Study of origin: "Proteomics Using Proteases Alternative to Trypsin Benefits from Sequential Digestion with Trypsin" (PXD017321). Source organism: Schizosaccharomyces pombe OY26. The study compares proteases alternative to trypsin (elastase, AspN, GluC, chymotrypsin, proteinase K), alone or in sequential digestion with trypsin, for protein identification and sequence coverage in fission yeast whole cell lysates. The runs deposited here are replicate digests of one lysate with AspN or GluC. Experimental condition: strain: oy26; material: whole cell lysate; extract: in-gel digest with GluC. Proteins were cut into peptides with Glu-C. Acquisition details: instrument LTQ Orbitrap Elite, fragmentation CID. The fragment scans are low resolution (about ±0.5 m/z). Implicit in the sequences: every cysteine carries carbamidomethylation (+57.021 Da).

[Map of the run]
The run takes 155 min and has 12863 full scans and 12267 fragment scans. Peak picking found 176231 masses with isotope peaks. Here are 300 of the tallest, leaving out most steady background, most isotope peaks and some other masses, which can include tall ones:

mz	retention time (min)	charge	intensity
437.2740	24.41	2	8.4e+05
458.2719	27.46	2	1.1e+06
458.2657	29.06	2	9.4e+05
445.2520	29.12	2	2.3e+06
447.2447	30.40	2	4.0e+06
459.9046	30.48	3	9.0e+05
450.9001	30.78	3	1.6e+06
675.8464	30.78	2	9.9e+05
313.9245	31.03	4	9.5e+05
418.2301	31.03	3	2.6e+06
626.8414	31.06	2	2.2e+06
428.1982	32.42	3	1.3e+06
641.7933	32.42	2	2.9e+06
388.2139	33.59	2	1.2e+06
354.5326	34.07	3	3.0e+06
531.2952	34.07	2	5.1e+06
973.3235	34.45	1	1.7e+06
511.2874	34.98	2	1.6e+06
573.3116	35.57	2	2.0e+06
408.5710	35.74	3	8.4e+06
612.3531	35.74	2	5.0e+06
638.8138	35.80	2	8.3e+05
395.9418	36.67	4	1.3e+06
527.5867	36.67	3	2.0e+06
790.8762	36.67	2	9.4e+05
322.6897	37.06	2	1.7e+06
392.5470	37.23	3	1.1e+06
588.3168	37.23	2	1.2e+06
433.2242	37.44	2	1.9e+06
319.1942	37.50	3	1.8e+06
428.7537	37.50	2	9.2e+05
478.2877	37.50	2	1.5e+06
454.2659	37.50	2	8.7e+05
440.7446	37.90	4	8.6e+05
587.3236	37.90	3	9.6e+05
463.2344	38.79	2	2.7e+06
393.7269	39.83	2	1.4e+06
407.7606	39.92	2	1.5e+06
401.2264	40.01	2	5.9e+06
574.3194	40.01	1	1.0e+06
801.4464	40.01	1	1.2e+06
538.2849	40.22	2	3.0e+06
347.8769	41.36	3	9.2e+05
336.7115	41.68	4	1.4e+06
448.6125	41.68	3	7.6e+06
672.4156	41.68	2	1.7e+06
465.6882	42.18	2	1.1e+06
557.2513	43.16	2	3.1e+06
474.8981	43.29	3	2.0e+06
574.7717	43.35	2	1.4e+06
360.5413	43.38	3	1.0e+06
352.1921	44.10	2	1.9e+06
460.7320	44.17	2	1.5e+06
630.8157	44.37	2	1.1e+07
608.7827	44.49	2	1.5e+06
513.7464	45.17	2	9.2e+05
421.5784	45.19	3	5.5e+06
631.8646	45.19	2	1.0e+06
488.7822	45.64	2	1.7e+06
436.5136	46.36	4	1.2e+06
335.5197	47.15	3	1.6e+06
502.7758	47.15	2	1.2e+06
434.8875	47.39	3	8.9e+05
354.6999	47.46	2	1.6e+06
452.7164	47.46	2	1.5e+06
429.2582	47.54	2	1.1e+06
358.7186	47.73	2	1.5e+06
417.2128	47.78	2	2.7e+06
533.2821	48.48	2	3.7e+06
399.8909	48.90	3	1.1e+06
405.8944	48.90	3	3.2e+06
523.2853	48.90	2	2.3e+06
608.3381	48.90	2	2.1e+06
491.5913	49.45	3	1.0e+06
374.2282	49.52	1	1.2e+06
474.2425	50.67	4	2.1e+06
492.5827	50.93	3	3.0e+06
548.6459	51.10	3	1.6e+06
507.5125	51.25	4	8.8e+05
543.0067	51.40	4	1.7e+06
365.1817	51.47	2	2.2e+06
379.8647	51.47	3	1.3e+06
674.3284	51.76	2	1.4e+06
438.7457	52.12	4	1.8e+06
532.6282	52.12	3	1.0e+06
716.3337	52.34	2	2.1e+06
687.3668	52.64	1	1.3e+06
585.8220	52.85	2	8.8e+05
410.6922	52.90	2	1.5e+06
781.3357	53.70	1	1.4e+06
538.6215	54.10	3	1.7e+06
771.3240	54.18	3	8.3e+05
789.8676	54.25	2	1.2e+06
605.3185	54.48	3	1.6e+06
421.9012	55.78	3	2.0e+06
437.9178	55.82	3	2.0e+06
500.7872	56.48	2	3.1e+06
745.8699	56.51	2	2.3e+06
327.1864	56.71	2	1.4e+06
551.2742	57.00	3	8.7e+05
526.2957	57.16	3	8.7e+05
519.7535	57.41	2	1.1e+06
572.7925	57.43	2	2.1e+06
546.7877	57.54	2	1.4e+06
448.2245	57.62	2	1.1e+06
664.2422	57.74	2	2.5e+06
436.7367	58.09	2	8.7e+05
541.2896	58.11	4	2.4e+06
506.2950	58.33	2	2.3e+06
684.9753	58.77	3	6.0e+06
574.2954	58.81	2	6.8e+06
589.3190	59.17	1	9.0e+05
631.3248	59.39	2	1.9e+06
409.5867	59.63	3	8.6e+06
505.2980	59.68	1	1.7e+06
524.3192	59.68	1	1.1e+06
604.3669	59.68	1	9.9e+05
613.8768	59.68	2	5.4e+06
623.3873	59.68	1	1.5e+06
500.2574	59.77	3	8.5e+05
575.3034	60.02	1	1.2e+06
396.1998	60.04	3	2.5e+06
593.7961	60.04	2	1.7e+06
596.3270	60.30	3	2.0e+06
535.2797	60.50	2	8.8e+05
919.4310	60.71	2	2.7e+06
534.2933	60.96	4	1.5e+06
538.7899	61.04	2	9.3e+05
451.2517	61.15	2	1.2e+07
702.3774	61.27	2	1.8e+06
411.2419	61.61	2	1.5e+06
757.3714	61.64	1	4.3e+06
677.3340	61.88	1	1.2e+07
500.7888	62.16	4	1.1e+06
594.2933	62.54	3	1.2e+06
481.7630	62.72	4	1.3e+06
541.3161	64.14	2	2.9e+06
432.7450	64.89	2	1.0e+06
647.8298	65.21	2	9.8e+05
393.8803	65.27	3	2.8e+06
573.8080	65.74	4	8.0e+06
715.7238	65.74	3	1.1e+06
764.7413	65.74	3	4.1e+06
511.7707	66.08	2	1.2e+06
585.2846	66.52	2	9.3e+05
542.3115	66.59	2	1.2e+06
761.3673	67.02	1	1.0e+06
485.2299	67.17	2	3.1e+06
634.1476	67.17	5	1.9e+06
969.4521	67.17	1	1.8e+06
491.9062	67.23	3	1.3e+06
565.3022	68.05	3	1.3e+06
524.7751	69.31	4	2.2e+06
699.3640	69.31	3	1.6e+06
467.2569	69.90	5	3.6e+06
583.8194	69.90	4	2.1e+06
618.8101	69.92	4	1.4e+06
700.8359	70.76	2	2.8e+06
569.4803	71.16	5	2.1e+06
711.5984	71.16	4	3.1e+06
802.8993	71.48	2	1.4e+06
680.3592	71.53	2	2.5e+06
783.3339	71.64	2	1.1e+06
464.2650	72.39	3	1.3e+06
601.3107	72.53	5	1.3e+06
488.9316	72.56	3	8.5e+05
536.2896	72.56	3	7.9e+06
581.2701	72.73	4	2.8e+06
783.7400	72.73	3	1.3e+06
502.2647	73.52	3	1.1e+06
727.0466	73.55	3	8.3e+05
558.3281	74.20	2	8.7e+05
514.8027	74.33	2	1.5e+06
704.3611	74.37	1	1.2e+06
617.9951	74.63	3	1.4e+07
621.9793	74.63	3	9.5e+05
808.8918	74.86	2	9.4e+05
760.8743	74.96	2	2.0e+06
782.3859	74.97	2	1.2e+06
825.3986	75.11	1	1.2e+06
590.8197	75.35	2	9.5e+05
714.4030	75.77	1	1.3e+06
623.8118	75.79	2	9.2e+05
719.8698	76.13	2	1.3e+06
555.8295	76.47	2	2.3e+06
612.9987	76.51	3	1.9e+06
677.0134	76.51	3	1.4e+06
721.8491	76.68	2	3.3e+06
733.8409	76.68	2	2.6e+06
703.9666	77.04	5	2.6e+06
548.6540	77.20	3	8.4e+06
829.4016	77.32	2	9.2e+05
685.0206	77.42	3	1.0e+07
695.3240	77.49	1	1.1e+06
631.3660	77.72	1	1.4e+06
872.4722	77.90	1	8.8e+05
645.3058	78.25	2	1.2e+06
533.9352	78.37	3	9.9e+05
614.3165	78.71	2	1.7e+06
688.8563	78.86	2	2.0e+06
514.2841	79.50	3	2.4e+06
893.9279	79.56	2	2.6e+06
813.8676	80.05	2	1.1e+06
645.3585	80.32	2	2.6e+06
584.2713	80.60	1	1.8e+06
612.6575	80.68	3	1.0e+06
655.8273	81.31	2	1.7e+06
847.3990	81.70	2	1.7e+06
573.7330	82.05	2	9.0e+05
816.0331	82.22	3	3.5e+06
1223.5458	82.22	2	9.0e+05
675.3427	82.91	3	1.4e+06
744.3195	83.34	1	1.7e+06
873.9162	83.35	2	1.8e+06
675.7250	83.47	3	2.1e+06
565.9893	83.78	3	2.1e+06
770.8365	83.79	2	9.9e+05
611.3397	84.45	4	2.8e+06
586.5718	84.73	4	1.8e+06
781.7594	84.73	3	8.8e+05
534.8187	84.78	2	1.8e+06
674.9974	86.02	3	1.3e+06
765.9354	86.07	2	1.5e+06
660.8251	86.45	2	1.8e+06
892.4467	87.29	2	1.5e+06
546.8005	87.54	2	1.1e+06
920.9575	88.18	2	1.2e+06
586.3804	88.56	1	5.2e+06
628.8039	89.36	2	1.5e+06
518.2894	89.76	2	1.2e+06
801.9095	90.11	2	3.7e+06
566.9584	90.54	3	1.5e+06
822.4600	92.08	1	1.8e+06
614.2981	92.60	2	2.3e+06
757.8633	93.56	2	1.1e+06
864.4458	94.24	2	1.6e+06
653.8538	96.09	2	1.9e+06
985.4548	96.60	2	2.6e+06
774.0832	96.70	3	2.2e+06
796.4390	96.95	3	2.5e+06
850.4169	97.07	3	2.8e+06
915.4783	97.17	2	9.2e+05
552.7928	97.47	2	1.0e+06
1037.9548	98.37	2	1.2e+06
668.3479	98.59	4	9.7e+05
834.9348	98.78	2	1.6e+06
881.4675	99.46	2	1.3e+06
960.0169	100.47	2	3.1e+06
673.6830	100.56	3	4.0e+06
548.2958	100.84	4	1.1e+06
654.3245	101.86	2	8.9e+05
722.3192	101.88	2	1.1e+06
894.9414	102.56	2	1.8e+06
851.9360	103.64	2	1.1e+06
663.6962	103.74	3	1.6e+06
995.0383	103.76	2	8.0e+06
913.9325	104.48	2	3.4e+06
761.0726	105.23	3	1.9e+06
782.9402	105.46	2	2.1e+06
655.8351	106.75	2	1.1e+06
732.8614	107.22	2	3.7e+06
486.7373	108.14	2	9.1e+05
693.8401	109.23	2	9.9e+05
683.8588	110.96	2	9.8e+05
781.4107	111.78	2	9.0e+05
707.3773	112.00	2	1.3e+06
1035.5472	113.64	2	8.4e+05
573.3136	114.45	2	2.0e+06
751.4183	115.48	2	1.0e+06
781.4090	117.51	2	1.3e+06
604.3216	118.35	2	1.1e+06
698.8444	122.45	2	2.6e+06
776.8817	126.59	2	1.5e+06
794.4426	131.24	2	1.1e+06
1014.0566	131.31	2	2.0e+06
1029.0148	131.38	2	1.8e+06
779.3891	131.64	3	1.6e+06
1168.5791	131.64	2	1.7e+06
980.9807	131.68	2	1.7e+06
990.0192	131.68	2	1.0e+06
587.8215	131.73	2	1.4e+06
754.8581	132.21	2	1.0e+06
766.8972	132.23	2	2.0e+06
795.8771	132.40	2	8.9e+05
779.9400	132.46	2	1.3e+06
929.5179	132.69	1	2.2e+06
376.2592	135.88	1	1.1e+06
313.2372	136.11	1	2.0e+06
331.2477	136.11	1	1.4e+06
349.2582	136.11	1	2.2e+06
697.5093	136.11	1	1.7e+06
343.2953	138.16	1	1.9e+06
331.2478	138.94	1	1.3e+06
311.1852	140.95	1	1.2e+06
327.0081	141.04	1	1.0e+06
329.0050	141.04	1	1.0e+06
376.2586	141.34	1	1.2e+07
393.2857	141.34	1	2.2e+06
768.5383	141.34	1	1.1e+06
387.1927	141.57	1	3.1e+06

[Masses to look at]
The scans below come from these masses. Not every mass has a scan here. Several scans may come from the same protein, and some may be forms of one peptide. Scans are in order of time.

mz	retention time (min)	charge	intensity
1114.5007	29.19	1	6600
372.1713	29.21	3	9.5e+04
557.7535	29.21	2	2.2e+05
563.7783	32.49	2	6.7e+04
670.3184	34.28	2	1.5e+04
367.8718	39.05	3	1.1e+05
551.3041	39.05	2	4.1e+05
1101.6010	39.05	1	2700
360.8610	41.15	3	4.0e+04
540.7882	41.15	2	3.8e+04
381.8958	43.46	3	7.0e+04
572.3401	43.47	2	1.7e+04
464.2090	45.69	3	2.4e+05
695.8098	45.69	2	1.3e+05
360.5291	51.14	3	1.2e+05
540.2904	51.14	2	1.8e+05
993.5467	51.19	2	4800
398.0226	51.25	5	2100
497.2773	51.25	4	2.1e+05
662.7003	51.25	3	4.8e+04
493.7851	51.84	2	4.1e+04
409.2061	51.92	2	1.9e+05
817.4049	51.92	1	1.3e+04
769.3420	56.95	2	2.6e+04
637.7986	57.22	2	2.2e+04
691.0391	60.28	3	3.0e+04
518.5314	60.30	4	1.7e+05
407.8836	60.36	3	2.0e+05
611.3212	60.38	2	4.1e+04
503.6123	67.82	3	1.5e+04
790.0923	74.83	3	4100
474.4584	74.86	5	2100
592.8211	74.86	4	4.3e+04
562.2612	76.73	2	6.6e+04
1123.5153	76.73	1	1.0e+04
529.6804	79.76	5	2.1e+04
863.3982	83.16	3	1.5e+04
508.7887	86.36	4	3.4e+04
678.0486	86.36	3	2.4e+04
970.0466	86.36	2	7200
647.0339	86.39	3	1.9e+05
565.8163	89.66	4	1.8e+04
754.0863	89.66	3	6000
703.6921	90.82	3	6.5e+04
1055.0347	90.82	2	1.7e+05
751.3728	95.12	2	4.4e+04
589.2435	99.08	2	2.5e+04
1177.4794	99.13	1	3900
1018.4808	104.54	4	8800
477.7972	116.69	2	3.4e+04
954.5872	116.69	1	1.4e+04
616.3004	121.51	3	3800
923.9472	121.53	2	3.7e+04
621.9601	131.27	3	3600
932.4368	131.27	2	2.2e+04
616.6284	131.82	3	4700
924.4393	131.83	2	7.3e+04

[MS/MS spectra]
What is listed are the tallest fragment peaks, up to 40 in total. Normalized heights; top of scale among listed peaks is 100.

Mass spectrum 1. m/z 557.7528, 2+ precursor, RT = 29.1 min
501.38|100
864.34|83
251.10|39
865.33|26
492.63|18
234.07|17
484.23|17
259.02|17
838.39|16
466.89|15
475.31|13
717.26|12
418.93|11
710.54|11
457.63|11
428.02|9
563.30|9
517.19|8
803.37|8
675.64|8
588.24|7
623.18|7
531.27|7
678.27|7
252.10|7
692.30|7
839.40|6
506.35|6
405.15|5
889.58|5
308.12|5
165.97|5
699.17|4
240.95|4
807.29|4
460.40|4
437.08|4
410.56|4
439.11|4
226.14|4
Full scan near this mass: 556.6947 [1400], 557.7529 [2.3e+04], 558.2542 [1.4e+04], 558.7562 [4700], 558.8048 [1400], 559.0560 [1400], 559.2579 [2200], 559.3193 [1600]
Peptide candidates:
1. IHGEDASKEE, probability 99%
Interpreted peaks: b2-NH3+ 234.07 | b2+ 251.10 | y2-H2O+ 259.02 | b3+ 308.12 | y3+ 405.15 | b4+ 437.08 | b9-H2O++ or y4-NH3+ 475.31 | b9++ 484.23 | y9++ 501.38 | y5+ 563.30 | b6+ 623.18 | y6+ 678.27 | b7-H2O+ 692.30 | y7+ 807.29 | b8+ 838.39 | b8+ M+1 839.40 | y8+ 864.34 | y8+ M+1 865.33

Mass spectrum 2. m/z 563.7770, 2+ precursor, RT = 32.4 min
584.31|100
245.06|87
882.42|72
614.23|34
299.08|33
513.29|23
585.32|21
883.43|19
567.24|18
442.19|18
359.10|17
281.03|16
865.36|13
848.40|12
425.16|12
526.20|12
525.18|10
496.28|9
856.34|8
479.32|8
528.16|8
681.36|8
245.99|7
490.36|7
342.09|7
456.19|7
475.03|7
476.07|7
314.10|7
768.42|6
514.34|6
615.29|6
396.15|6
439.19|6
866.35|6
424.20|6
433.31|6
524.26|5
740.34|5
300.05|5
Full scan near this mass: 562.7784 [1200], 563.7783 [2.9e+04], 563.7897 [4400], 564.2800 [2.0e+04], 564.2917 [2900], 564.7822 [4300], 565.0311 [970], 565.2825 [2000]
Peptide candidates:
1. AAKNQAPSNPE, probability 99%
Interpreted peaks: y2+ 245.06 | y3-NH3+ 342.09 | y3+ 359.10 | b5-NH3+ 496.28 | b5+ 513.29 | b5+ M+1 514.34 | y5-H2O+ 525.18 | y5-NH3+ 526.20 | y10++ 528.16 | b6-NH3+ 567.24 | b6+ 584.31 | b6+ M+1 585.32 | y6+ 614.23 | y6+ M+1 615.29 | b7+ 681.36 | a8+ 740.34 | b8+ 768.42 | y8+ 856.34 | b9-NH3+ 865.36 | b9-NH3+ M+1 866.35 | b9+ 882.42 | b9+ M+1 883.43

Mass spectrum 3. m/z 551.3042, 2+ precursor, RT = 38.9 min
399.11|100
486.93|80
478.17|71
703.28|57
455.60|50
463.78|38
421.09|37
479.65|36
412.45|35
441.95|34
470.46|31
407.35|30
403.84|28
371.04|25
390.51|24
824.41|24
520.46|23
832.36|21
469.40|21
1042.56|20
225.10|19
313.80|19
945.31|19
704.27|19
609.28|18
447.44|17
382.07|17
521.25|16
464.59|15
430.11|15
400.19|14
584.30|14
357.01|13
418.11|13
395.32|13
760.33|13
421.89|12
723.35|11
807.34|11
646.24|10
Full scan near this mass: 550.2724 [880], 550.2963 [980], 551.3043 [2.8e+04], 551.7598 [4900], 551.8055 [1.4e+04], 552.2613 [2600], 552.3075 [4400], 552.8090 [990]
Peptide candidates:
1. RIEARNTLE, probability 99%
Interpreted peaks: b5++ 313.80 | b3-NH3+ 382.07 | b3+ 399.11 | b3+ M+1 400.19 | b7++ 421.09 | b8++ 478.17 | b5-NH3+ 609.28 | y6+ 703.28 | y6+ M+1 704.27 | b6-NH3+ 723.35 | b7-NH3+ 824.41 | y7+ 832.36 | y8+ 945.31

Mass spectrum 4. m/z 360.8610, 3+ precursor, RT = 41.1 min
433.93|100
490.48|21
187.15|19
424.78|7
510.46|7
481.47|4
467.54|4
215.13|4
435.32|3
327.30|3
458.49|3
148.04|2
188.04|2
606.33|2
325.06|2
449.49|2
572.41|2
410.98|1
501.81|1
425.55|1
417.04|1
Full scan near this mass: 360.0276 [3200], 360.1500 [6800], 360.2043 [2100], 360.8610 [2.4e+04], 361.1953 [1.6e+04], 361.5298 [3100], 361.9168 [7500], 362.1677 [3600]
Peptide candidates:
1. TLSRAKFEE, probability 99%
Interpreted peaks: y1+ 148.04 | a2+ 187.15 | b2+ 215.13 | y8+++ 327.30 | y7-H2O++ 424.78 | y7++ 433.93 | b8++ 467.54 | y8-H2O++ 481.47 | y8++ 490.48

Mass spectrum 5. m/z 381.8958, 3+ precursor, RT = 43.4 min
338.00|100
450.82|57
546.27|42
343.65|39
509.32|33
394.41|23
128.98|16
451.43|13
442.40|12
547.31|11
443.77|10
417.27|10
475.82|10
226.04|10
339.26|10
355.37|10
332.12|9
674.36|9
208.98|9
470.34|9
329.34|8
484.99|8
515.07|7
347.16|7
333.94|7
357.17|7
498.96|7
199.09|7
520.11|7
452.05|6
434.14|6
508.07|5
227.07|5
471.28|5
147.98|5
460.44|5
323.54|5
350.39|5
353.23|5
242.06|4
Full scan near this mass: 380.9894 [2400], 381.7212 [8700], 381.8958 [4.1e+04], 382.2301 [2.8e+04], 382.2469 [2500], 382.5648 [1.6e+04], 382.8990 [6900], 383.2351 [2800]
Peptide candidates:
1. DKILKERIE, probability 99%
Interpreted peaks: y1+ 147.98 | b2-H2O+ 226.04 | y5++ 338.00 | b3-H2O+ 339.26 | y8+++ 343.65 | b6-H2O++ 355.37 | b3+ 357.17 | y6++ 394.41 | y3+ 417.27 | y7++ 450.82 | b4+ 470.34 | b8++ 498.96 | y8++ 515.07 | y4+ 546.27 | y4+ M+1 547.31 | y5+ 674.36

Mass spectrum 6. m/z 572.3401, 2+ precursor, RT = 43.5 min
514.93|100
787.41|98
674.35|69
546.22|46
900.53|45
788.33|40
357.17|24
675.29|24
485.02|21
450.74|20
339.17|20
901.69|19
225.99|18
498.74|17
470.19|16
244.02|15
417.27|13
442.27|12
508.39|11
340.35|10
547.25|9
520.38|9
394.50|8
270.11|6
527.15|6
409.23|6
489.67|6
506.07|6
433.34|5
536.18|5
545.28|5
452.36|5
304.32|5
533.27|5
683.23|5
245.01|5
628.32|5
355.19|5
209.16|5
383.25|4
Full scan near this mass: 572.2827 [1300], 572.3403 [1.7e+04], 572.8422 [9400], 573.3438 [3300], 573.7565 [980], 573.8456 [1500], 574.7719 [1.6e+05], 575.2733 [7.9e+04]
The same neutral mass as scan 5, at another charge and at about the same time. Shared peaks include that scan's b3+, b4+, b8++, y3+, y4+, y5+, y7++ and y8++.
Peptide candidates:
1. DKILKERIE, probability 99%
Interpreted peaks: b2-H2O+ 225.99 | b2+ 244.02 | b3-H2O+ 339.17 | b3+ 357.17 | y3+ 417.27 | y7++ 450.74 | b4-H2O+ 452.36 | b4+ 470.19 | b8++ 498.74 | y8++ 514.93 | y4+ 546.22 | y4+ M+1 547.25 | y5+ 674.35 | y5+ M+1 675.29 | y6+ 787.41 | y6+ M+1 788.33 | y7+ 900.53 | y7+ M+1 901.69

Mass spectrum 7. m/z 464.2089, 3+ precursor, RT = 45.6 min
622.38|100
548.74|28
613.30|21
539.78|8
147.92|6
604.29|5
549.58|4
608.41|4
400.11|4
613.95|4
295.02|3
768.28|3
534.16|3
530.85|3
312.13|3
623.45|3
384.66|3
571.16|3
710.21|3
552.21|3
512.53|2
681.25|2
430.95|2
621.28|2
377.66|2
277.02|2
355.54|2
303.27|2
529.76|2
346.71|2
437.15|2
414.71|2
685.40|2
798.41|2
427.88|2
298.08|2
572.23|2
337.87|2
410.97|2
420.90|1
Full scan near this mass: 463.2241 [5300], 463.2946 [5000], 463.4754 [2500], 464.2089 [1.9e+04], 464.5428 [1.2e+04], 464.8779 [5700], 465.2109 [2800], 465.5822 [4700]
Peptide candidates:
1. IHGEDASKEEFE, probability 99%
Interpreted peaks: y1+ 147.92 | y2+ 295.02 | b6++ 312.13 | y6++ 384.66 | b5-H2O+ 534.16 | b10-H2O++ 539.78 | b10++ 548.74 | b5+ 552.21 | y10++ 571.16 | b11-H2O++ 613.30 | b11++ 622.38 | y5+ 681.25 | b7+ 710.21 | y6+ 768.28

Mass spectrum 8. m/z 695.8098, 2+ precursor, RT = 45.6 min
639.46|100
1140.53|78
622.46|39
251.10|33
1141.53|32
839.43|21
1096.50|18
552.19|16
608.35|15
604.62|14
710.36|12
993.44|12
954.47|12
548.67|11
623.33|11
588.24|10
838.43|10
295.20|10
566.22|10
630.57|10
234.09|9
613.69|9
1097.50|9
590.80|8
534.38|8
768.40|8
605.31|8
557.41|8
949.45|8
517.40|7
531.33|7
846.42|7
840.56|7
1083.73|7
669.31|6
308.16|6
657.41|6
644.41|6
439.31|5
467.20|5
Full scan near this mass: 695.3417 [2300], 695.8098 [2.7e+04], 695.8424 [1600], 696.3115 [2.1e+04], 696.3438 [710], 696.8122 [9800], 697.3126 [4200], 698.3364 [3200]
Same neutral mass as scan 7, in a different charge state and at about the same time. The peaks in common include scan 7's b5+, b7+, b11++, y2+ and y6+.
Peptide candidates:
1. IHGEDASKEEFE, probability 99%
Interpreted peaks: b2+ 251.10 | y2+ 295.20 | b3+ 308.16 | b5-H2O+ 534.38 | b5+ 552.19 | b6-H2O+ 605.31 | b11++ 622.46 | b6+ 623.33 | y11++ 639.46 | b7+ 710.36 | y6+ 768.40 | b8+ 838.43 | y7+ 839.43 | y7+ M+1 840.56 | b9-H2O+ 949.45 | y8+ 954.47 | b10+ 1096.50 | b10+ M+1 1097.50 | y10+ 1140.53 | y10+ M+1 1141.53

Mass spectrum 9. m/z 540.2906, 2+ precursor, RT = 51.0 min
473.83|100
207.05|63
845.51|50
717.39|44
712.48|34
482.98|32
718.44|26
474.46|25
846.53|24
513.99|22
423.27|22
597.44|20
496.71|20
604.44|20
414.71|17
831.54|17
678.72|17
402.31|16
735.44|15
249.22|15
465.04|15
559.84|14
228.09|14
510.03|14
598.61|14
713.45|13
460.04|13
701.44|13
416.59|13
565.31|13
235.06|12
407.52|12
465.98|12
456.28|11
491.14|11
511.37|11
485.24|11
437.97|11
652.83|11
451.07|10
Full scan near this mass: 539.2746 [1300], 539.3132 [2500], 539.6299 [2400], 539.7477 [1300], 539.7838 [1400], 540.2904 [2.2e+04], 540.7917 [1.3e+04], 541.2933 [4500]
Peptide candidates:
1. SFKKLNLDD, probability 99%
Interpreted peaks: a2+ 207.05 | b2+ 235.06 | y2+ 249.22 | y7++ 423.27 | b8++ 473.83 | b5+ 604.44 | b6-NH3+ 701.44 | y6+ 717.39 | b7+ 831.54 | y7+ 845.51 | y7+ M+1 846.53

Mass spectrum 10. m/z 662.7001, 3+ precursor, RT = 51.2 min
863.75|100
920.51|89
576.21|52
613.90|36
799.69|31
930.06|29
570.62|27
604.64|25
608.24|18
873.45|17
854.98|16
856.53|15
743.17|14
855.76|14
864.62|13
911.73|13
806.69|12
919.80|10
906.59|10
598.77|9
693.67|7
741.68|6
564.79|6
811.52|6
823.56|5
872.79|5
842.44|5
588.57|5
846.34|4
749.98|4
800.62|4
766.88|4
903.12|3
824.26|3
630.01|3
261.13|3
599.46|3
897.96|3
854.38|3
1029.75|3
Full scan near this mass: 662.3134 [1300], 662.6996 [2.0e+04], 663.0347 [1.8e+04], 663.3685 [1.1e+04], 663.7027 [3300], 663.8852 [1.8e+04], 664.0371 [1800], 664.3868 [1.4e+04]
Peptide candidates:
1. KLVIKNDKGRLSEEDIE, probability 90%
Interpreted peaks: y2+ 261.13 | b15+++ 576.21 | y10++ 588.57 | b16+++ 613.90 | b13++ 741.68 | y13++ 766.88 | b7+ 811.52 | y14++ 823.56 | b15++ 863.75 | y15++ 873.45 | b16++ 920.51

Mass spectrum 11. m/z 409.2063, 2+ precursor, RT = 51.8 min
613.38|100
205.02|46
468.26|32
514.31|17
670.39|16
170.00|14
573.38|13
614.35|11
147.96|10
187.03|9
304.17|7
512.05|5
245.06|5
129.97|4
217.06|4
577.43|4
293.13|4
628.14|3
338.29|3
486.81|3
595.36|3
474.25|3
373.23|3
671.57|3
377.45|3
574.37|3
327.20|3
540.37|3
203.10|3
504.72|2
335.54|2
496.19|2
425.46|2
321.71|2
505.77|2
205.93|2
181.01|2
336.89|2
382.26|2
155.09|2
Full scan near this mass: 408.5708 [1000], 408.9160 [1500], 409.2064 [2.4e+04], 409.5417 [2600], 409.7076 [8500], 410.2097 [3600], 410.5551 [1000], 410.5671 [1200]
Peptide candidates:
1. DERLVGE, probability 99%
Interpreted peaks: y1+ 147.96 | y2-H2O+ 187.03 | y2+ 205.02 | a2+ 217.06 | b2+ 245.06 | y3+ 304.17 | a3+ 373.23 | b4-H2O+ 496.19 | b4+ 514.31 | y5+ 573.38 | y5+ M+1 574.37 | b5-H2O+ 595.36 | b5+ 613.38 | b5+ M+1 614.35 | b6+ 670.39 | b6+ M+1 671.57

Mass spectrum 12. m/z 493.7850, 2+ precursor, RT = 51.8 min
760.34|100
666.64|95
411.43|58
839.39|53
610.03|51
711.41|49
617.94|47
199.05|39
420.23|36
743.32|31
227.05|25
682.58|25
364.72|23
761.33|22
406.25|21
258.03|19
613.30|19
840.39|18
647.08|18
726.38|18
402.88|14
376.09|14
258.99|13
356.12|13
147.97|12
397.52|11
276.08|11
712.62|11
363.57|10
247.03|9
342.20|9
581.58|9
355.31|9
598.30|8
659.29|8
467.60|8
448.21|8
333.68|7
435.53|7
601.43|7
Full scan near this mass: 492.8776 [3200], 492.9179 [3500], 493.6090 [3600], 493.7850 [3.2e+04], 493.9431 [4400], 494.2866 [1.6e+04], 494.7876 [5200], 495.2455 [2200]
Peptide candidates:
1. LITRNLQE, probability 99%
Interpreted peaks: y1+ 147.97 | a2+ 199.05 | b2+ 227.05 | y2-H2O+ 258.03 | y2+ 276.08 | b6++ 356.12 | b7++ 420.23 | b5+ 598.30 | y5+ 659.29 | b6+ 711.41 | y6-NH3+ 743.32 | y6+ 760.34 | y6+ M+1 761.33 | b7+ 839.39 | b7+ M+1 840.39

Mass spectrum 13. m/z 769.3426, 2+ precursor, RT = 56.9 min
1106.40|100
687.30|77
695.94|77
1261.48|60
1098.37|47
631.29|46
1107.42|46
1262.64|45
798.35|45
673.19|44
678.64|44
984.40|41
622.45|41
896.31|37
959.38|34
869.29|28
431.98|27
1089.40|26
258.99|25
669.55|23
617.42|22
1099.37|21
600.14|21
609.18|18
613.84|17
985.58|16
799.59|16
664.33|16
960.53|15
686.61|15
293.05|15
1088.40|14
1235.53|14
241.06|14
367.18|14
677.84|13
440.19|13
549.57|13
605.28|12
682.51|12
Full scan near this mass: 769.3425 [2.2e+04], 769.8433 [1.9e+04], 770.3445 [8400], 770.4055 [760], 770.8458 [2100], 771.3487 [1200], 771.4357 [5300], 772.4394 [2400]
Peptide candidates:
1. SSQEPLRADNYEE, probability 99%
Interpreted peaks: y2-H2O+ 258.99 | b4+ 431.98 | y3+ 440.19 | y10-H2O++ 609.18 | b11++ 631.29 | y11++ 682.51 | b12++ 695.94 | b7+ 798.35 | b8+ 869.29 | y7+ 896.31 | b9+ 984.40 | b9+ M+1 985.58 | y9-H2O+ 1088.40 | y9-NH3+ 1089.40 | b10+ 1098.37 | b10+ M+1 1099.37 | y9+ 1106.40 | y9+ M+1 1107.42 | y10+ 1235.53 | b11+ 1261.48 | b11+ M+1 1262.64

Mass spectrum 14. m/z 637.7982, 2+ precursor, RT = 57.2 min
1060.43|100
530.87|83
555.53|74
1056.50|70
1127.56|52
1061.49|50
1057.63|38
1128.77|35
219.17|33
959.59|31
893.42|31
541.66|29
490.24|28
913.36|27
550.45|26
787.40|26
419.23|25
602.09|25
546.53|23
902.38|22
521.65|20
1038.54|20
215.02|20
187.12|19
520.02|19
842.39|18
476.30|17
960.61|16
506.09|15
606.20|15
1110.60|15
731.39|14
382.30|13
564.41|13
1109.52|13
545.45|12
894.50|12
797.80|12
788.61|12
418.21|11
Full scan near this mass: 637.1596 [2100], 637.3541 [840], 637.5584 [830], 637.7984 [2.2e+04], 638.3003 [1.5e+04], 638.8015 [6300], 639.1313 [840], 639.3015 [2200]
Peptide candidates:
1. TLTGDNKYYAE, probability 99%
Interpreted peaks: a2+ 187.12 | b2+ 215.02 | y2+ 219.17 | y3+ 382.30 | y9++ 530.87 | b10++ 564.41 | y6+ 787.40 | b8+ 893.42 | b8+ M+1 894.50 | y7+ 902.38 | y8+ 959.59 | y8+ M+1 960.61 | b9-H2O+ 1038.54 | b9+ 1056.50 | b9+ M+1 1057.63 | y9+ 1060.43 | y9+ M+1 1061.49 | b10-H2O+ 1109.52 | b10-NH3+ 1110.60 | b10+ 1127.56

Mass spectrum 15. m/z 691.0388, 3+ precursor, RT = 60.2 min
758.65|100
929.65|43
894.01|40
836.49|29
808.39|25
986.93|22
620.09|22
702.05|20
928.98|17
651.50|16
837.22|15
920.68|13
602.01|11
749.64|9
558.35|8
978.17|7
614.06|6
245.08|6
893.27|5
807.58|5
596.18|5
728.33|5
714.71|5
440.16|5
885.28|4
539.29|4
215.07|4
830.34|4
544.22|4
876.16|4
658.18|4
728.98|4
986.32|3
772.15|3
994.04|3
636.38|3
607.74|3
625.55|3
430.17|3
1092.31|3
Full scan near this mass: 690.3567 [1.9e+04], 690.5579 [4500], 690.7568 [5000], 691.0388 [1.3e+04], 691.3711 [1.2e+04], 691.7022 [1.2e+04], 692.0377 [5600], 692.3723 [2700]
Peptide candidates:
1. VDANGVLTVSAVDKSGKGKPE, probability 99%
Interpreted peaks: b2+ 215.07 | y2+ 245.08 | y4+ 430.17 | b5-NH3+ 440.16 | y18+++ 596.18 | y12++ 602.01 | y19+++ 620.09 | y13++ 651.50 | y20+++ 658.18 | y14++ 702.05 | b15++ 728.98 | y15-H2O++ 749.64 | y15++ 758.65 | y16++ 808.39 | y8+ 830.34 | y17++ 836.49 | y19++ 928.98 | y20++ 986.93

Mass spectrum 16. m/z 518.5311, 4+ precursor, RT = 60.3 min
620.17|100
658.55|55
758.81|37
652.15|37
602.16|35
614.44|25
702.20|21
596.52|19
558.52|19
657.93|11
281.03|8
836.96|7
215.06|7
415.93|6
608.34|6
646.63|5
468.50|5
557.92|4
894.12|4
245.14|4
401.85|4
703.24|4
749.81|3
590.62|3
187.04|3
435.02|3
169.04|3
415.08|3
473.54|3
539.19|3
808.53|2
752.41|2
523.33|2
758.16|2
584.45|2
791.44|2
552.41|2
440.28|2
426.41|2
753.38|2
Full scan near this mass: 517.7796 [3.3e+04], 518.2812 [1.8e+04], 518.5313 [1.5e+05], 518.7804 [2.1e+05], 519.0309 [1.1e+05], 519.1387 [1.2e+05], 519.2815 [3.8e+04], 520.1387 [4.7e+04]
The same neutral mass as scan 15, at another charge and at about the same time. The peaks in common include that scan's b2+, y2+, y12++, y15++, y19+++ and y20+++.
Peptide candidates:
1. VDANGVLTVSAVDKSGKGKPE, probability 99%
Interpreted peaks: b2+ 215.06 | y2+ 245.14 | y8++ 415.93 | y11++ or y5+ 558.52 | y12++ 602.16 | y19+++ 620.17 | y20-H2O+++ or b7-NH3+ 652.15 | y20+++ 657.93 | y7+ or y14++ 702.20 | b8-H2O+ 752.41 | y15++ 758.81

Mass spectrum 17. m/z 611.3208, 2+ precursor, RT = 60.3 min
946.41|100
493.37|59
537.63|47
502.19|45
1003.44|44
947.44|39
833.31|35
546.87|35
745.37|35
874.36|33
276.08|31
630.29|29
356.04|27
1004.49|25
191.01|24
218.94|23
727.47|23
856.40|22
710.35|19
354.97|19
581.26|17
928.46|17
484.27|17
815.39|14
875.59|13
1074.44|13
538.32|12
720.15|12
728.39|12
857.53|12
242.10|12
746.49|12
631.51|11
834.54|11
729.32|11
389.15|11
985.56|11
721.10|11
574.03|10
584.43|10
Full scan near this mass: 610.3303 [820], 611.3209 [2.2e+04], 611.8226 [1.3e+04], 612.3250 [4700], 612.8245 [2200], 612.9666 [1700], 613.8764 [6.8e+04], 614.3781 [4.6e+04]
Peptide candidates:
1. FAEEDKILKE, probability 99%
Interpreted peaks: a2+ 191.01 | b2+ 218.94 | y2+ 276.08 | y3+ 389.15 | y4-H2O+ 484.27 | y8-H2O++ 493.37 | y4+ or y8++ 502.19 | y9++ or b9++ 537.63 | y5+ 630.29 | b6+ 720.15 | y6+ 745.37 | y6+ M+1 746.49 | b7-H2O+ 815.39 | b7+ 833.31 | y7-H2O+ 856.40 | y7-H2O+ M+1 857.53 | y7+ 874.36 | b8-H2O+ 928.46 | b8+ 946.41 | b8+ M+1 947.44 | y8+ 1003.44 | y8+ M+1 1004.49 | y9+ 1074.44

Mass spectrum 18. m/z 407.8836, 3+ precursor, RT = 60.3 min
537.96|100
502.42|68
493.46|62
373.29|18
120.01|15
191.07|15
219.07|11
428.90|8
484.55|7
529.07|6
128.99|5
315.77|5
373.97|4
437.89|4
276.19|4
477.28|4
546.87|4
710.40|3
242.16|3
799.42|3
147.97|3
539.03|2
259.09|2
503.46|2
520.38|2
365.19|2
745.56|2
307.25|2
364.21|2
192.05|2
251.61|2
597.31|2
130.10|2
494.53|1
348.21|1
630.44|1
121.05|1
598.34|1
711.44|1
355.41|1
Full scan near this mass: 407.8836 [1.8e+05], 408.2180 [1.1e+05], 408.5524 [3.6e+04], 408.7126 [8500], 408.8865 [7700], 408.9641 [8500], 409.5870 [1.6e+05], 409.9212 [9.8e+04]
Same neutral mass as scan 17, at another charge and at about the same time. Shared peaks include scan 17's b2+, y2+ and y5+.
Peptide candidates:
1. FAEEDKILKE, probability 99%
Interpreted peaks: imm(F) 120.01 | y1+ 147.97 | a2+ 191.07 | b2+ 219.07 | y2-NH3+ 259.09 | y2+ 276.19 | y5++ 315.77 | y6++ 373.29 | y7-H2O++ 428.90 | y7++ 437.89 | b4+ 477.28 | y8-H2O++ 493.46 | y4+ or y8++ 502.42 | y9++ or b9++ 537.96 | y5+ 630.44

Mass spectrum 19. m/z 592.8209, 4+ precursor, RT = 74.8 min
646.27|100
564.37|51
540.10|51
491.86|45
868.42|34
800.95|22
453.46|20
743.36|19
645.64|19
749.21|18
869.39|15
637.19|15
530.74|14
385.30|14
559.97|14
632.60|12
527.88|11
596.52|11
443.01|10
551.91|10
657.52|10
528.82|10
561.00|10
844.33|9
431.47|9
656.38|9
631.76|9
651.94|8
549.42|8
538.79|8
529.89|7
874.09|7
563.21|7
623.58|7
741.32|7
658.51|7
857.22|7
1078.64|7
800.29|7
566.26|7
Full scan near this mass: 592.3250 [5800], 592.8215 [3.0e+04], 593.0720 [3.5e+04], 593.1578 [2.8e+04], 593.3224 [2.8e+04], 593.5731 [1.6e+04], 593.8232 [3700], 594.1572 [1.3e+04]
Peptide candidates:
1. DQRQKLDAVVHPITQKLYSE, probability 90%
Interpreted peaks: b6++ or b10+++ 385.30 | b7++ 443.01 | b9++ 527.88 | y9++ 540.10 | b11++ 646.27 | b5+ 656.38 | y13++ 743.36 | y14++ 800.29 | y7+ 868.42 | y7+ M+1 869.39 | y9+ 1078.64

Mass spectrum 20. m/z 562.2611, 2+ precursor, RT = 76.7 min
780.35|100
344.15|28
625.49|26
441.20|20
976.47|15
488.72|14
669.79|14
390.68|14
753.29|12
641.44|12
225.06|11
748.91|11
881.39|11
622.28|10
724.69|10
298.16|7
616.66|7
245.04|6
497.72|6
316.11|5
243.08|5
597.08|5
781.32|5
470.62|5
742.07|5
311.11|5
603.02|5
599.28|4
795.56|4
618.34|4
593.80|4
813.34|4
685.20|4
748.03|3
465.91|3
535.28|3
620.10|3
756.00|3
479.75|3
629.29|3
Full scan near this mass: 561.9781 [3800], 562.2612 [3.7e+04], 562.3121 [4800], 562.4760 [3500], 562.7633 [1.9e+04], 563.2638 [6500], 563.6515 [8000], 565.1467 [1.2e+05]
Peptide candidates:
1. [+42.0106]-SLTPDEKYE, probability 99%
Interpreted peaks: b2-H2O+ 225.06 | b2+ 243.08 | y2+ 311.11 | a3+ 316.11 | b3+ 344.15 | y6++ 390.68 | b4+ 441.20 | b8++ or y8-H2O++ 488.72 | y8++ 497.72 | b6+ 685.20 | y6+ 780.35 | y6+ M+1 781.32 | b7+ 813.34 | y7+ 881.39 | b8+ 976.47

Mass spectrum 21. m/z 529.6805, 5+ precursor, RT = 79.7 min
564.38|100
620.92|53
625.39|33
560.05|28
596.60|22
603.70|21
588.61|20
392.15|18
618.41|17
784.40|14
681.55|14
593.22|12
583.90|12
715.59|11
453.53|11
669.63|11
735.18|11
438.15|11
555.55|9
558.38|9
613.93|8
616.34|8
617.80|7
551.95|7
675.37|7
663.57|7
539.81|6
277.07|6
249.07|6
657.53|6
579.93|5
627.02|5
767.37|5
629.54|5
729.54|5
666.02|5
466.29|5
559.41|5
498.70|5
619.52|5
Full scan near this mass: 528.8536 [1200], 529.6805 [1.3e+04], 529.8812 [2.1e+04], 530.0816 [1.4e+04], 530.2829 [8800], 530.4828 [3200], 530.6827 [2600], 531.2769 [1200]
Peptide candidates:
1. FEDQRQKLDAVVHPITQKLYSE, probability 99%
Interpreted peaks: a2+ 249.07 | b2+ 277.07 | b3+ 392.15 | y9++ 539.81 | b14+++ 555.55 | b15+++ 593.22 | b10++ 616.34 | b11++ 666.02 | b17+++ 669.63 | b12++ 715.59 | y6+ 767.37 | b13++ or y20-H2O+++ 784.40

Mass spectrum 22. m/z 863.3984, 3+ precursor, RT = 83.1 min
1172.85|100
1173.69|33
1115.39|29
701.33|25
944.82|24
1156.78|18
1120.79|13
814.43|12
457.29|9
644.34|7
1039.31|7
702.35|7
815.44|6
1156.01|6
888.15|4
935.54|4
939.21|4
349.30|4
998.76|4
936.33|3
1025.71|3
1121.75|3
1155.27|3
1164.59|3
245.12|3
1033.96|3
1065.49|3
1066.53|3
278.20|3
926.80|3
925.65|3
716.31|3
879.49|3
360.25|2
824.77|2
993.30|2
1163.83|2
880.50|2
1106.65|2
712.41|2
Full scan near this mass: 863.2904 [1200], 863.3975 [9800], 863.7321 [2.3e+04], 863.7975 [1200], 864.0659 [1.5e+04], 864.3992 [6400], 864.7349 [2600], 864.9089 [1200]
Peptide candidates:
1. NYAYSLKGQFDDDEQLGGKVDPE, probability 99%
Interpreted peaks: y2+ 245.12 | b2+ 278.20 | b3+ 349.30 | y3+ 360.25 | y7+ 701.33 | y7+ M+1 702.35 | b6+ 712.41 | y8+ 814.43 | y8+ M+1 815.44 | b16-H2O++ 935.54 | y17++ 939.21 | b16++ 944.82 | b19++ 1065.49 | b20++ 1115.39 | y20++ 1120.79 | y21++ 1156.01 | b21++ 1172.85

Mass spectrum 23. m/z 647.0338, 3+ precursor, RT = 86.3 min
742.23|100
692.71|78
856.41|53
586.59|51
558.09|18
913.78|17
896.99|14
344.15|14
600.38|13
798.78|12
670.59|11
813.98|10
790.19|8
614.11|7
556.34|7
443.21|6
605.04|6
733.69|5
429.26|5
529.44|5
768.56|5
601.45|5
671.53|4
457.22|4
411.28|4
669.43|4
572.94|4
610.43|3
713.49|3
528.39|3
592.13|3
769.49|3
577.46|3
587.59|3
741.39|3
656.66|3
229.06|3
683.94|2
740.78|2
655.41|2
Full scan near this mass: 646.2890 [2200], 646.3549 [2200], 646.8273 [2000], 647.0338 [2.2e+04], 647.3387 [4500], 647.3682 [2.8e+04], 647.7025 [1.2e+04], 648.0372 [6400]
Peptide candidates:
1. IDDIVLVGGSTRIPKVQE, probability 99%
Interpreted peaks: b2+ 229.06 | b3+ 344.15 | a4+ 429.26 | b4+ 457.22 | y9++ 529.44 | b5+ 556.34 | y10++ 558.09 | y11++ 586.59 | y5+ 600.38 | y5+ M+1 601.45 | b12++ 614.11 | b6+ 669.43 | b13++ 670.59 | y13++ 692.71 | y6+ 713.49 | y14++ 742.23 | b7+ 768.56 | b7+ M+1 769.49 | y15++ 798.78 | y16++ 856.41 | b17++ 896.99 | y17++ 913.78

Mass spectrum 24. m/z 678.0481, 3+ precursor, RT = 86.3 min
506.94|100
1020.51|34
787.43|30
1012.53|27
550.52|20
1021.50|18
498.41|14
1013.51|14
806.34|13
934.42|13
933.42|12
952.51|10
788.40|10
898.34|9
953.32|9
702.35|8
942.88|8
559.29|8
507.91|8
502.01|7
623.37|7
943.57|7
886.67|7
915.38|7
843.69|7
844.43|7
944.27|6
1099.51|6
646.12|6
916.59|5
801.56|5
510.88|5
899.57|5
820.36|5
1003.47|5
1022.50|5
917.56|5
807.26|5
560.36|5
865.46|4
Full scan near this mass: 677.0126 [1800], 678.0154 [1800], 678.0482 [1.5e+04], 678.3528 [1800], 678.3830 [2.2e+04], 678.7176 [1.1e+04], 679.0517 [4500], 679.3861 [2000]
Peptide candidates:
1. KAYKDLTLSPQDLKLGLE, probability 99%
Interpreted peaks: y9++ 506.94 | b9++ 510.88 | y10++ or b10-H2O++ 550.52 | b11++ 623.37 | b6-NH3+ 702.35 | y7+ 787.43 | y7+ M+1 788.40 | b14++ 801.56 | b7+ 820.36 | b16++ 886.67 | y8-NH3+ 898.34 | b8+ 933.42 | y17++ 952.51 | b9-NH3+ 1003.47 | y9+ 1012.53 | y9+ M+1 1013.51 | b9+ 1020.51 | b9+ M+1 1021.50 | y10+ 1099.51

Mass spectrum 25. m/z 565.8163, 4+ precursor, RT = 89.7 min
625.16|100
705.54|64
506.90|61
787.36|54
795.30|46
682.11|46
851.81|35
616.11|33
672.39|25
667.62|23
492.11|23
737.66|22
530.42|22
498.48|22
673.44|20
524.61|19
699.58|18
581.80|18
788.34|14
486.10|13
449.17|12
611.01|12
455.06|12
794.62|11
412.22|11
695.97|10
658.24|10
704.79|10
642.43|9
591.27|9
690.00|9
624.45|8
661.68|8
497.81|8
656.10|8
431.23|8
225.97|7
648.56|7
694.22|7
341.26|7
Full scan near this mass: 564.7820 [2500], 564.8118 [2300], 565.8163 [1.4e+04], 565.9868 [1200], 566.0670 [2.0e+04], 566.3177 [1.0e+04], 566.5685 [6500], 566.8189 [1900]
Against scan 24, the neutral mass is about 228.11 Da heavier. Shared peaks include scan 24's y7+ and y9++. Shifted by that mass, divided by the ion's charge: scan 24's b9++ to 625.16 (b11++ here), b11++ to 737.66 (b13++ here).
Peptide candidates:
1. VEKAYKDLTLSPQDLKLGLE, probability 99%
Interpreted peaks: y4+ 431.23 | b13+++ 492.11 | y9++ 506.90 | b14+++ 530.42 | b10++ 581.80 | b5+ 591.27 | b16+++ 611.01 | b11-H2O++ 616.11 | b11++ 625.16 | b18+++ 667.62 | y6+ 672.39 | b13++ 737.66 | y7+ 787.36 | y7+ M+1 788.34 | b14++ 795.30 | b15++ 851.81

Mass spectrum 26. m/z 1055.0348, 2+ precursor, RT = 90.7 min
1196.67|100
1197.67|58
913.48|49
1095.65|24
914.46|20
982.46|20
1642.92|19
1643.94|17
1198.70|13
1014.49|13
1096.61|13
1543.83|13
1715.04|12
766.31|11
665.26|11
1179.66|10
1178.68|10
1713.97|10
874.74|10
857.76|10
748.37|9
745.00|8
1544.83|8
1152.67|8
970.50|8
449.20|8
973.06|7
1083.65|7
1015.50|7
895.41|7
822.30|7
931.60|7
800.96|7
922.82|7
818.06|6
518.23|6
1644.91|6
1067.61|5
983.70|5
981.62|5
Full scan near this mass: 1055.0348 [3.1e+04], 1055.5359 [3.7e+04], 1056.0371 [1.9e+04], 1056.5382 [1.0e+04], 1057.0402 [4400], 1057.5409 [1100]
Peptide candidates:
1. IIANDQGNRITPSYVAFTE, probability 90%
Interpreted peaks: y4-H2O+ 449.20 | b16++ 857.76 | y8-H2O+ 895.41 | y8+ 913.48 | y8+ M+1 914.46 | b18++ 981.62 | b9+ 982.46 | y9+ 1014.49 | y9+ M+1 1015.50 | a10+ 1067.61 | b10+ 1095.65 | b10+ M+1 1096.61 | b11-H2O+ 1178.68 | b11-NH3+ 1179.66 | b11+ 1196.67 | b11+ M+1 1197.67 | b14+ 1543.83 | b14+ M+1 1544.83 | b15+ 1642.92 | b15+ M+1 1643.94 | b16+ 1713.97 | b16+ M+1 1715.04

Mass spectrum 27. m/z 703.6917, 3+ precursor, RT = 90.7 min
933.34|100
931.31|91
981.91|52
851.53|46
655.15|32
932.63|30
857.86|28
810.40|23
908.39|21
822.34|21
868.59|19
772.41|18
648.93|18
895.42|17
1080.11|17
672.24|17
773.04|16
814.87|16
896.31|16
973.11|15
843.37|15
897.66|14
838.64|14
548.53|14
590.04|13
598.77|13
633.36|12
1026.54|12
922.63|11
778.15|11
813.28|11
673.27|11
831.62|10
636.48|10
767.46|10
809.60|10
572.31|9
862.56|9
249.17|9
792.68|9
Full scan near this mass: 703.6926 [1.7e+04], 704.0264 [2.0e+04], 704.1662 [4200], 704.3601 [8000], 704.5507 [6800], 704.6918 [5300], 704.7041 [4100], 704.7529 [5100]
Peptide candidates:
1. IIANDQGNRITPSYVAFTE, probability 90%
Interpreted peaks: y2+ 249.17 | b10++ 548.53 | b11-H2O++ 590.04 | b11++ 598.77 | b6+ 655.15 | b14++ 772.41 | b15++ 822.34 | b16++ 857.86 | y8-H2O+ 895.42 | b17++ 931.31 | b18++ 981.91

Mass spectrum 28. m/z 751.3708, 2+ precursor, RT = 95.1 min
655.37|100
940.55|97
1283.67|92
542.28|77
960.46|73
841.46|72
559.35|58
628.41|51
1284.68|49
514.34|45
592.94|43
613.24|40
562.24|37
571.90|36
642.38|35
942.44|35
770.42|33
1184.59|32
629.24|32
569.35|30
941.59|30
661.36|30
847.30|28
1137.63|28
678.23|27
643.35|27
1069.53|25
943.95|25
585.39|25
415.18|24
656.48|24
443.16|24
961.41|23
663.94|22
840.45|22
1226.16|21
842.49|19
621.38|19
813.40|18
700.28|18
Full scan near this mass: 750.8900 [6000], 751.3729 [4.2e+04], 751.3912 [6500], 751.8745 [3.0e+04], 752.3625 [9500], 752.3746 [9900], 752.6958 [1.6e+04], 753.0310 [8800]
Peptide candidates:
1. DKQAVLDAVEDVAE, probability 99%
Interpreted peaks: y4-H2O+ or a4+ 415.18 | b4+ 443.16 | a5+ 514.34 | b5+ 542.28 | y5+ 562.24 | b11++ 592.94 | b12++ 642.38 | b6+ 655.37 | b6+ M+1 656.48 | y6+ 661.36 | b7+ 770.42 | b8+ 841.46 | b8+ M+1 842.49 | y8+ 847.30 | b9+ 940.55 | b9+ M+1 941.59 | y9+ 960.46 | y9+ M+1 961.41 | b10+ 1069.53 | b11+ 1184.59 | b12+ 1283.67 | b12+ M+1 1284.68

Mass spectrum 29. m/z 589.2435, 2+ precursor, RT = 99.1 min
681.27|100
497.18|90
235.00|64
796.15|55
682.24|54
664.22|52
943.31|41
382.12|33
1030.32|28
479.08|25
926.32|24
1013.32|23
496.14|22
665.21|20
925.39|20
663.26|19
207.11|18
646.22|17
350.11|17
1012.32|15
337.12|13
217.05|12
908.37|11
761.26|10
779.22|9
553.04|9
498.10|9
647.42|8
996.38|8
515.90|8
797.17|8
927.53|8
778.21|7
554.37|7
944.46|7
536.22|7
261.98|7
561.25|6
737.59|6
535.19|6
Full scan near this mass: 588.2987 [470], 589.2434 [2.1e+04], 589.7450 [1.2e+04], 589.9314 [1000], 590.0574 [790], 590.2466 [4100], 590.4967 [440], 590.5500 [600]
Peptide candidates:
1. SFFNGQDFSE, probability 99%
Interpreted peaks: a2+ 207.11 | b2-H2O+ or y2-H2O+ 217.05 | y2+ or b2+ 235.00 | y3+ or b3+ 382.12 | b4-NH3+ or y4-H2O+ 479.08 | b4+ 496.14 | y4+ 497.18 | y4+ M+1 498.10 | b5-H2O+ 535.19 | b5-NH3+ 536.22 | b5+ 553.04 | b6-H2O+ 663.26 | b6-NH3+ or y6-H2O+ 664.22 | b6+ 681.27 | y6+ 682.24 | b7-NH3+ or y7-NH3+ 779.22 | y7+ 796.15 | y7+ M+1 797.17 | b8-H2O+ or y8-H2O+ 925.39 | b8-NH3+ or y8-NH3+ 926.32 | y8+ 943.31 | y8+ M+1 944.46 | b9-H2O+ 1012.32 | b9-NH3+ 1013.32 | b9+ 1030.32

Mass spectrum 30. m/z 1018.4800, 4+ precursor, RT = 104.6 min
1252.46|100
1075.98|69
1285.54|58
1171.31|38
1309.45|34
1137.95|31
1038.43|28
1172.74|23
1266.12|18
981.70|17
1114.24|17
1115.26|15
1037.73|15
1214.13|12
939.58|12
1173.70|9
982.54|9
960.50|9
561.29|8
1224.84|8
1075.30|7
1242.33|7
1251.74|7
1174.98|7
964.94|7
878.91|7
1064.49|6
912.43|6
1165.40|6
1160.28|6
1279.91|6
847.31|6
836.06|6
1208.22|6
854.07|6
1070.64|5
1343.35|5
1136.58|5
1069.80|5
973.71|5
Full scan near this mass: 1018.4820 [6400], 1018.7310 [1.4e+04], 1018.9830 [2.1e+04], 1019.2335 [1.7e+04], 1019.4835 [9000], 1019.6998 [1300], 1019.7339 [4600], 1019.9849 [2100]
Peptide candidates:
1. NYAYSLKGQFDDDEQLGGKVDPEDKQAVLDAVEDVAE, probability 90%
Interpreted peaks: y8+ 847.31 | y9+ 960.50 | b29+++ 1075.98 | b30+++ 1114.24 | b31+++ 1137.95 | b21++ or b10+ 1172.74 | b23++ 1285.54 | b24++ 1343.35

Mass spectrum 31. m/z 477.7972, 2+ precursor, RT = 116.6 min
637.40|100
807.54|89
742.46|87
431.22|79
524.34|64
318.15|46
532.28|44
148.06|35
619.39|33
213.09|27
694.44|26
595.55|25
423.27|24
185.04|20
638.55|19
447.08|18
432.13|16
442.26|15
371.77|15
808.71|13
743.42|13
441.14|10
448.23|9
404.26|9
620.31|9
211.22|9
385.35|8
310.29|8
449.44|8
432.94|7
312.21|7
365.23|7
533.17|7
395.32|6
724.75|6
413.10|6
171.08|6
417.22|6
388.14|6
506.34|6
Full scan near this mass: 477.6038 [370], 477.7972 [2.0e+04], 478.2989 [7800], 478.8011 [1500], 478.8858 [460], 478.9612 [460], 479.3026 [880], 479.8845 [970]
Peptide candidates:
1. VIPLTLGIE, probability 99%
Interpreted peaks: y1+ 148.06 | a2+ 185.04 | b2+ 213.09 | b3+ 310.29 | y3+ 318.15 | a4+ 395.32 | y4-H2O+ 413.10 | b4+ 423.27 | y4+ 431.22 | y4+ M+1 432.13 | b5-H2O+ 506.34 | b5+ 524.34 | y5+ 532.28 | y5+ M+1 533.17 | b6-H2O+ 619.39 | b6-H2O+ M+1 620.31 | b6+ 637.40 | b6+ M+1 638.55 | b7+ 694.44 | y7+ 742.46 | y7+ M+1 743.42 | b8+ 807.54 | b8+ M+1 808.71

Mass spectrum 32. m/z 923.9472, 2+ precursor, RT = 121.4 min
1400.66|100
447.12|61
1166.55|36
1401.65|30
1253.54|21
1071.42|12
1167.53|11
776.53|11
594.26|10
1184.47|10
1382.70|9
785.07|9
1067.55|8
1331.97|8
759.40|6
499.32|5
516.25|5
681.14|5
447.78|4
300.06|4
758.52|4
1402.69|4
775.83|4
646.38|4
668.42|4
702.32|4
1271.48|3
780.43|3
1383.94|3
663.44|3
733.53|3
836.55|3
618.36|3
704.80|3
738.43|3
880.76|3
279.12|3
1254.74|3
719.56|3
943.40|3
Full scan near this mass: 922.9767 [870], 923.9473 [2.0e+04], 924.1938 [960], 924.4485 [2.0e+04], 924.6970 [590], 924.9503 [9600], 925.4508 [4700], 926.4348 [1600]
Peptide candidates:
1. NGCLAFLKYVSFPAME, probability 99%
Interpreted peaks: y2+ 279.12 | y4+ 447.12 | b5-NH3+ 499.32 | b5+ 516.25 | y5+ 594.26 | b6-NH3+ 646.38 | y6+ 681.14 | b7-NH3+ 759.40 | b7+ 776.53 | y7+ 780.43 | b14++ 785.07 | y8+ 943.40 | b9+ 1067.55 | y9+ 1071.42 | b10+ 1166.55 | b10+ M+1 1167.53 | y10+ 1184.47 | b11+ 1253.54 | b12-H2O+ 1382.70 | b12+ 1400.66 | b12+ M+1 1401.65

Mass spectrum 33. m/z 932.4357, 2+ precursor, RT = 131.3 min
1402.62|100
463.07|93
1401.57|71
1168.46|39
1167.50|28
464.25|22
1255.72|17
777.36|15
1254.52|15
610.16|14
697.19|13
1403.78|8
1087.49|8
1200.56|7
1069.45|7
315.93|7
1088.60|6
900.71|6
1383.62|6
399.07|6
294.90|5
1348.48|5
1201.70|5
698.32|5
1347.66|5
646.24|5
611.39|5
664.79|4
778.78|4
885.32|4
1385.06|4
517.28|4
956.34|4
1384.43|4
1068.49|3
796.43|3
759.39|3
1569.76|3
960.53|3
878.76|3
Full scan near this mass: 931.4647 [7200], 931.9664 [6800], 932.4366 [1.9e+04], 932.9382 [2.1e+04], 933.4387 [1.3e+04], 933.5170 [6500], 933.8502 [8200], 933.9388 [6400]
Peptide candidates:
1. N[+0.9840]GCLAFLKYVSFPAM[+15.9949]E, probability 98%
Interpreted peaks: y2+ 294.90 | b3-NH3+ 315.93 | y4+ 463.07 | y4+ M+1 464.25 | b5+ 517.28 | y5+ 610.16 | b6-H2O+ 646.24 | y6+ 697.19 | y6+ M+1 698.32 | b7-H2O+ 759.39 | b7+ 777.36 | y7+ 796.43 | b9+ 1068.49 | y9-H2O+ 1069.45 | y9+ 1087.49 | y9+ M+1 1088.60 | b10+ 1167.50 | y10+ 1200.56 | y10+ M+1 1201.70 | b11+ 1254.52 | y11+ 1347.66 | b12-H2O+ 1383.62 | b12-H2O+ M+1 1384.43 | b12+ 1401.57 | b14+ 1569.76

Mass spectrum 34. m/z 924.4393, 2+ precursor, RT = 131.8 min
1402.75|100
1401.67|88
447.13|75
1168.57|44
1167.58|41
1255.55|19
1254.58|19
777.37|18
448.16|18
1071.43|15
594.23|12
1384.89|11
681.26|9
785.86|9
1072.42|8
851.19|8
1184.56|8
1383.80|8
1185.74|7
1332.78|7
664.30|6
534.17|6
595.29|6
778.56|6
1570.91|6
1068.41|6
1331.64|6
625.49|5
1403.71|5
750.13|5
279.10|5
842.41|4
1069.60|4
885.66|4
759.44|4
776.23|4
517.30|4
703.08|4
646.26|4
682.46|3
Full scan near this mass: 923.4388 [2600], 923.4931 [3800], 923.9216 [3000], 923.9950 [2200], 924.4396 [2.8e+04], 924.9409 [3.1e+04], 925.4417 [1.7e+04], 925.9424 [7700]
Against scan 32, the neutral mass is about 0.98 Da heavier. Shared peaks include scan 32's y2+, y4+, y5+, y6+, y9+ and y10+.
Peptide candidates:
1. N[+0.9840]GCLAFLKYVSFPAME, probability 95%
Interpreted peaks: y2+ 279.10 | y4+ 447.13 | y4+ M+1 448.16 | b5+ 517.30 | y5+ 594.23 | y5+ M+1 595.29 | b6-H2O+ 646.26 | b6+ 664.30 | y6+ 681.26 | y6+ M+1 682.46 | b7-H2O+ 759.44 | b7+ 777.37 | b7+ M+1 778.56 | b14++ 785.86 | b15++ 851.19 | b9+ 1068.41 | b9+ M+1 1069.60 | y9+ 1071.43 | y9+ M+1 1072.42 | b10+ 1167.58 | y10+ 1184.56 | y10+ M+1 1185.74 | b11+ 1254.58 | y11+ 1331.64 | b12-H2O+ 1383.80 | b12+ 1401.67 | y12+ 1402.75 | y12+ M+1 1403.71

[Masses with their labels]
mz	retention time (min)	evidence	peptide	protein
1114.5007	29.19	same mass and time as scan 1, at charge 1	IHGEDASKEE	bip1
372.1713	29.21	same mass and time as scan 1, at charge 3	IHGEDASKEE	bip1
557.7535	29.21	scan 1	IHGEDASKEE	bip1
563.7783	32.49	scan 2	AAKNQAPSNPE	bip1
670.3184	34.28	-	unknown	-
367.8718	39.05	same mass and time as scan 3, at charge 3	RIEARNTLE	bip1
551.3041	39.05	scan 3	RIEARNTLE	bip1
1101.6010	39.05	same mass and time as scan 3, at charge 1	RIEARNTLE	bip1
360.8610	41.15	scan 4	TLSRAKFEE	bip1
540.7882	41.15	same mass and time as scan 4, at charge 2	TLSRAKFEE	bip1
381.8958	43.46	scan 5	DKILKERIE	bip1
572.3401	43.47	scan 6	DKILKERIE	bip1
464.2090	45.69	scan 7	IHGEDASKEEFE	bip1
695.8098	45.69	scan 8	IHGEDASKEEFE	bip1
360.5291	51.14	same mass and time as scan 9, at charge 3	SFKKLNLDD	tys1
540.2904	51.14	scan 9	SFKKLNLDD	tys1
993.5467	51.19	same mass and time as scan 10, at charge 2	KLVIKNDKGRLSEEDIE	bip1
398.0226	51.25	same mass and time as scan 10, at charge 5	KLVIKNDKGRLSEEDIE	bip1
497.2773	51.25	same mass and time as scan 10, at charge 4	KLVIKNDKGRLSEEDIE	bip1
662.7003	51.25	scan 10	KLVIKNDKGRLSEEDIE	bip1
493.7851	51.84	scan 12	LITRNLQE	tys1
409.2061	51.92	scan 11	DERLVGE	bip1
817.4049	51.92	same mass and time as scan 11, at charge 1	DERLVGE	bip1
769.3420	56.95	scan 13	SSQEPLRADNYEE	ubp15
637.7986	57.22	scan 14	TLTGDNKYYAE	ubp15
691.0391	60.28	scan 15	VDANGVLTVSAVDKSGKGKPE	bip1
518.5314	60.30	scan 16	VDANGVLTVSAVDKSGKGKPE	bip1
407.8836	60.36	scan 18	FAEEDKILKE	bip1
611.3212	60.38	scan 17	FAEEDKILKE	bip1
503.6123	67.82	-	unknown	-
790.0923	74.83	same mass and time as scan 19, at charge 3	DQRQKLDAVVHPITQKLYSE	bip1
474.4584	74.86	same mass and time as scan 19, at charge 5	DQRQKLDAVVHPITQKLYSE	bip1
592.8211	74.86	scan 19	DQRQKLDAVVHPITQKLYSE	bip1
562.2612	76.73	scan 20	[+42.0106]-SLTPDEKYE	tys1
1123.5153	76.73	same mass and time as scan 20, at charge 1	[+42.0106]-SLTPDEKYE	tys1
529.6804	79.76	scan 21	FEDQRQKLDAVVHPITQKLYSE	bip1
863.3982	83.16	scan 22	NYAYSLKGQFDDDEQLGGKVDPE	bip1
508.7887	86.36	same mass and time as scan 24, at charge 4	KAYKDLTLSPQDLKLGLE	tys1
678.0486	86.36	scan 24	KAYKDLTLSPQDLKLGLE	tys1
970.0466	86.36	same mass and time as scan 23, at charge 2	IDDIVLVGGSTRIPKVQE	bip1
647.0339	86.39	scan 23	IDDIVLVGGSTRIPKVQE	bip1
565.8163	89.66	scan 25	VEKAYKDLTLSPQDLKLGLE	tys1
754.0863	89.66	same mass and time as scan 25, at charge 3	VEKAYKDLTLSPQDLKLGLE	tys1
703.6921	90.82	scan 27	IIANDQGNRITPSYVAFTE	bip1
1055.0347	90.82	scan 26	IIANDQGNRITPSYVAFTE	bip1
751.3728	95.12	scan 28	DKQAVLDAVEDVAE	bip1
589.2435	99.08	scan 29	SFFNGQDFSE	bip1
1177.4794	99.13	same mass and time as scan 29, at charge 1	SFFNGQDFSE	bip1
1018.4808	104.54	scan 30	NYAYSLKGQFDDDEQLGGKVDPEDKQAVLDAVEDVAE	bip1
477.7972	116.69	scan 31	VIPLTLGIE	bip1
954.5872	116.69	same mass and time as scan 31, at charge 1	VIPLTLGIE	bip1
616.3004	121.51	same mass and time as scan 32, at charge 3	NGCLAFLKYVSFPAME	tys1
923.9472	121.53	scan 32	NGCLAFLKYVSFPAME	tys1
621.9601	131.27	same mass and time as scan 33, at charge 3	N[+0.9840]GCLAFLKYVSFPAM[+15.9949]E	tys1
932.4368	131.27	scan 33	N[+0.9840]GCLAFLKYVSFPAM[+15.9949]E	tys1
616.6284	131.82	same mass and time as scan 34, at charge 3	N[+0.9840]GCLAFLKYVSFPAME	tys1
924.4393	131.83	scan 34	N[+0.9840]GCLAFLKYVSFPAME	tys1

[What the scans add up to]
- Scans 1, 2, 3, 4, 5, 6, 7, 8, 10, 11, 15, 16, 17, 18, 19, 21, 22, 23, 26, 27, 28, 29, 30 and 31: 19 peptides of Endoplasmic reticulum chaperone BiP (bip1, P36604). These scans cover residues 59-95, 316-334, 361-378, 423-431, 507-544, 553-608 and 612-643 of its 663 residues.
- Scans 9, 12, 20, 24, 25, 32, 33 and 34: 6 peptides of Tyrosine--tRNA ligase, cytoplasmic (tys1, O14055). These scans cover residues 2-18, 257-272, 299-318 and 393-401 of its 401 residues.
- Scans 13 and 14: 2 peptides of Ubiquitin carboxyl-terminal hydrolase 15 (ubp15, Q9UTT1). These scans cover residues 22-34 and 388-398 of its 1129 residues.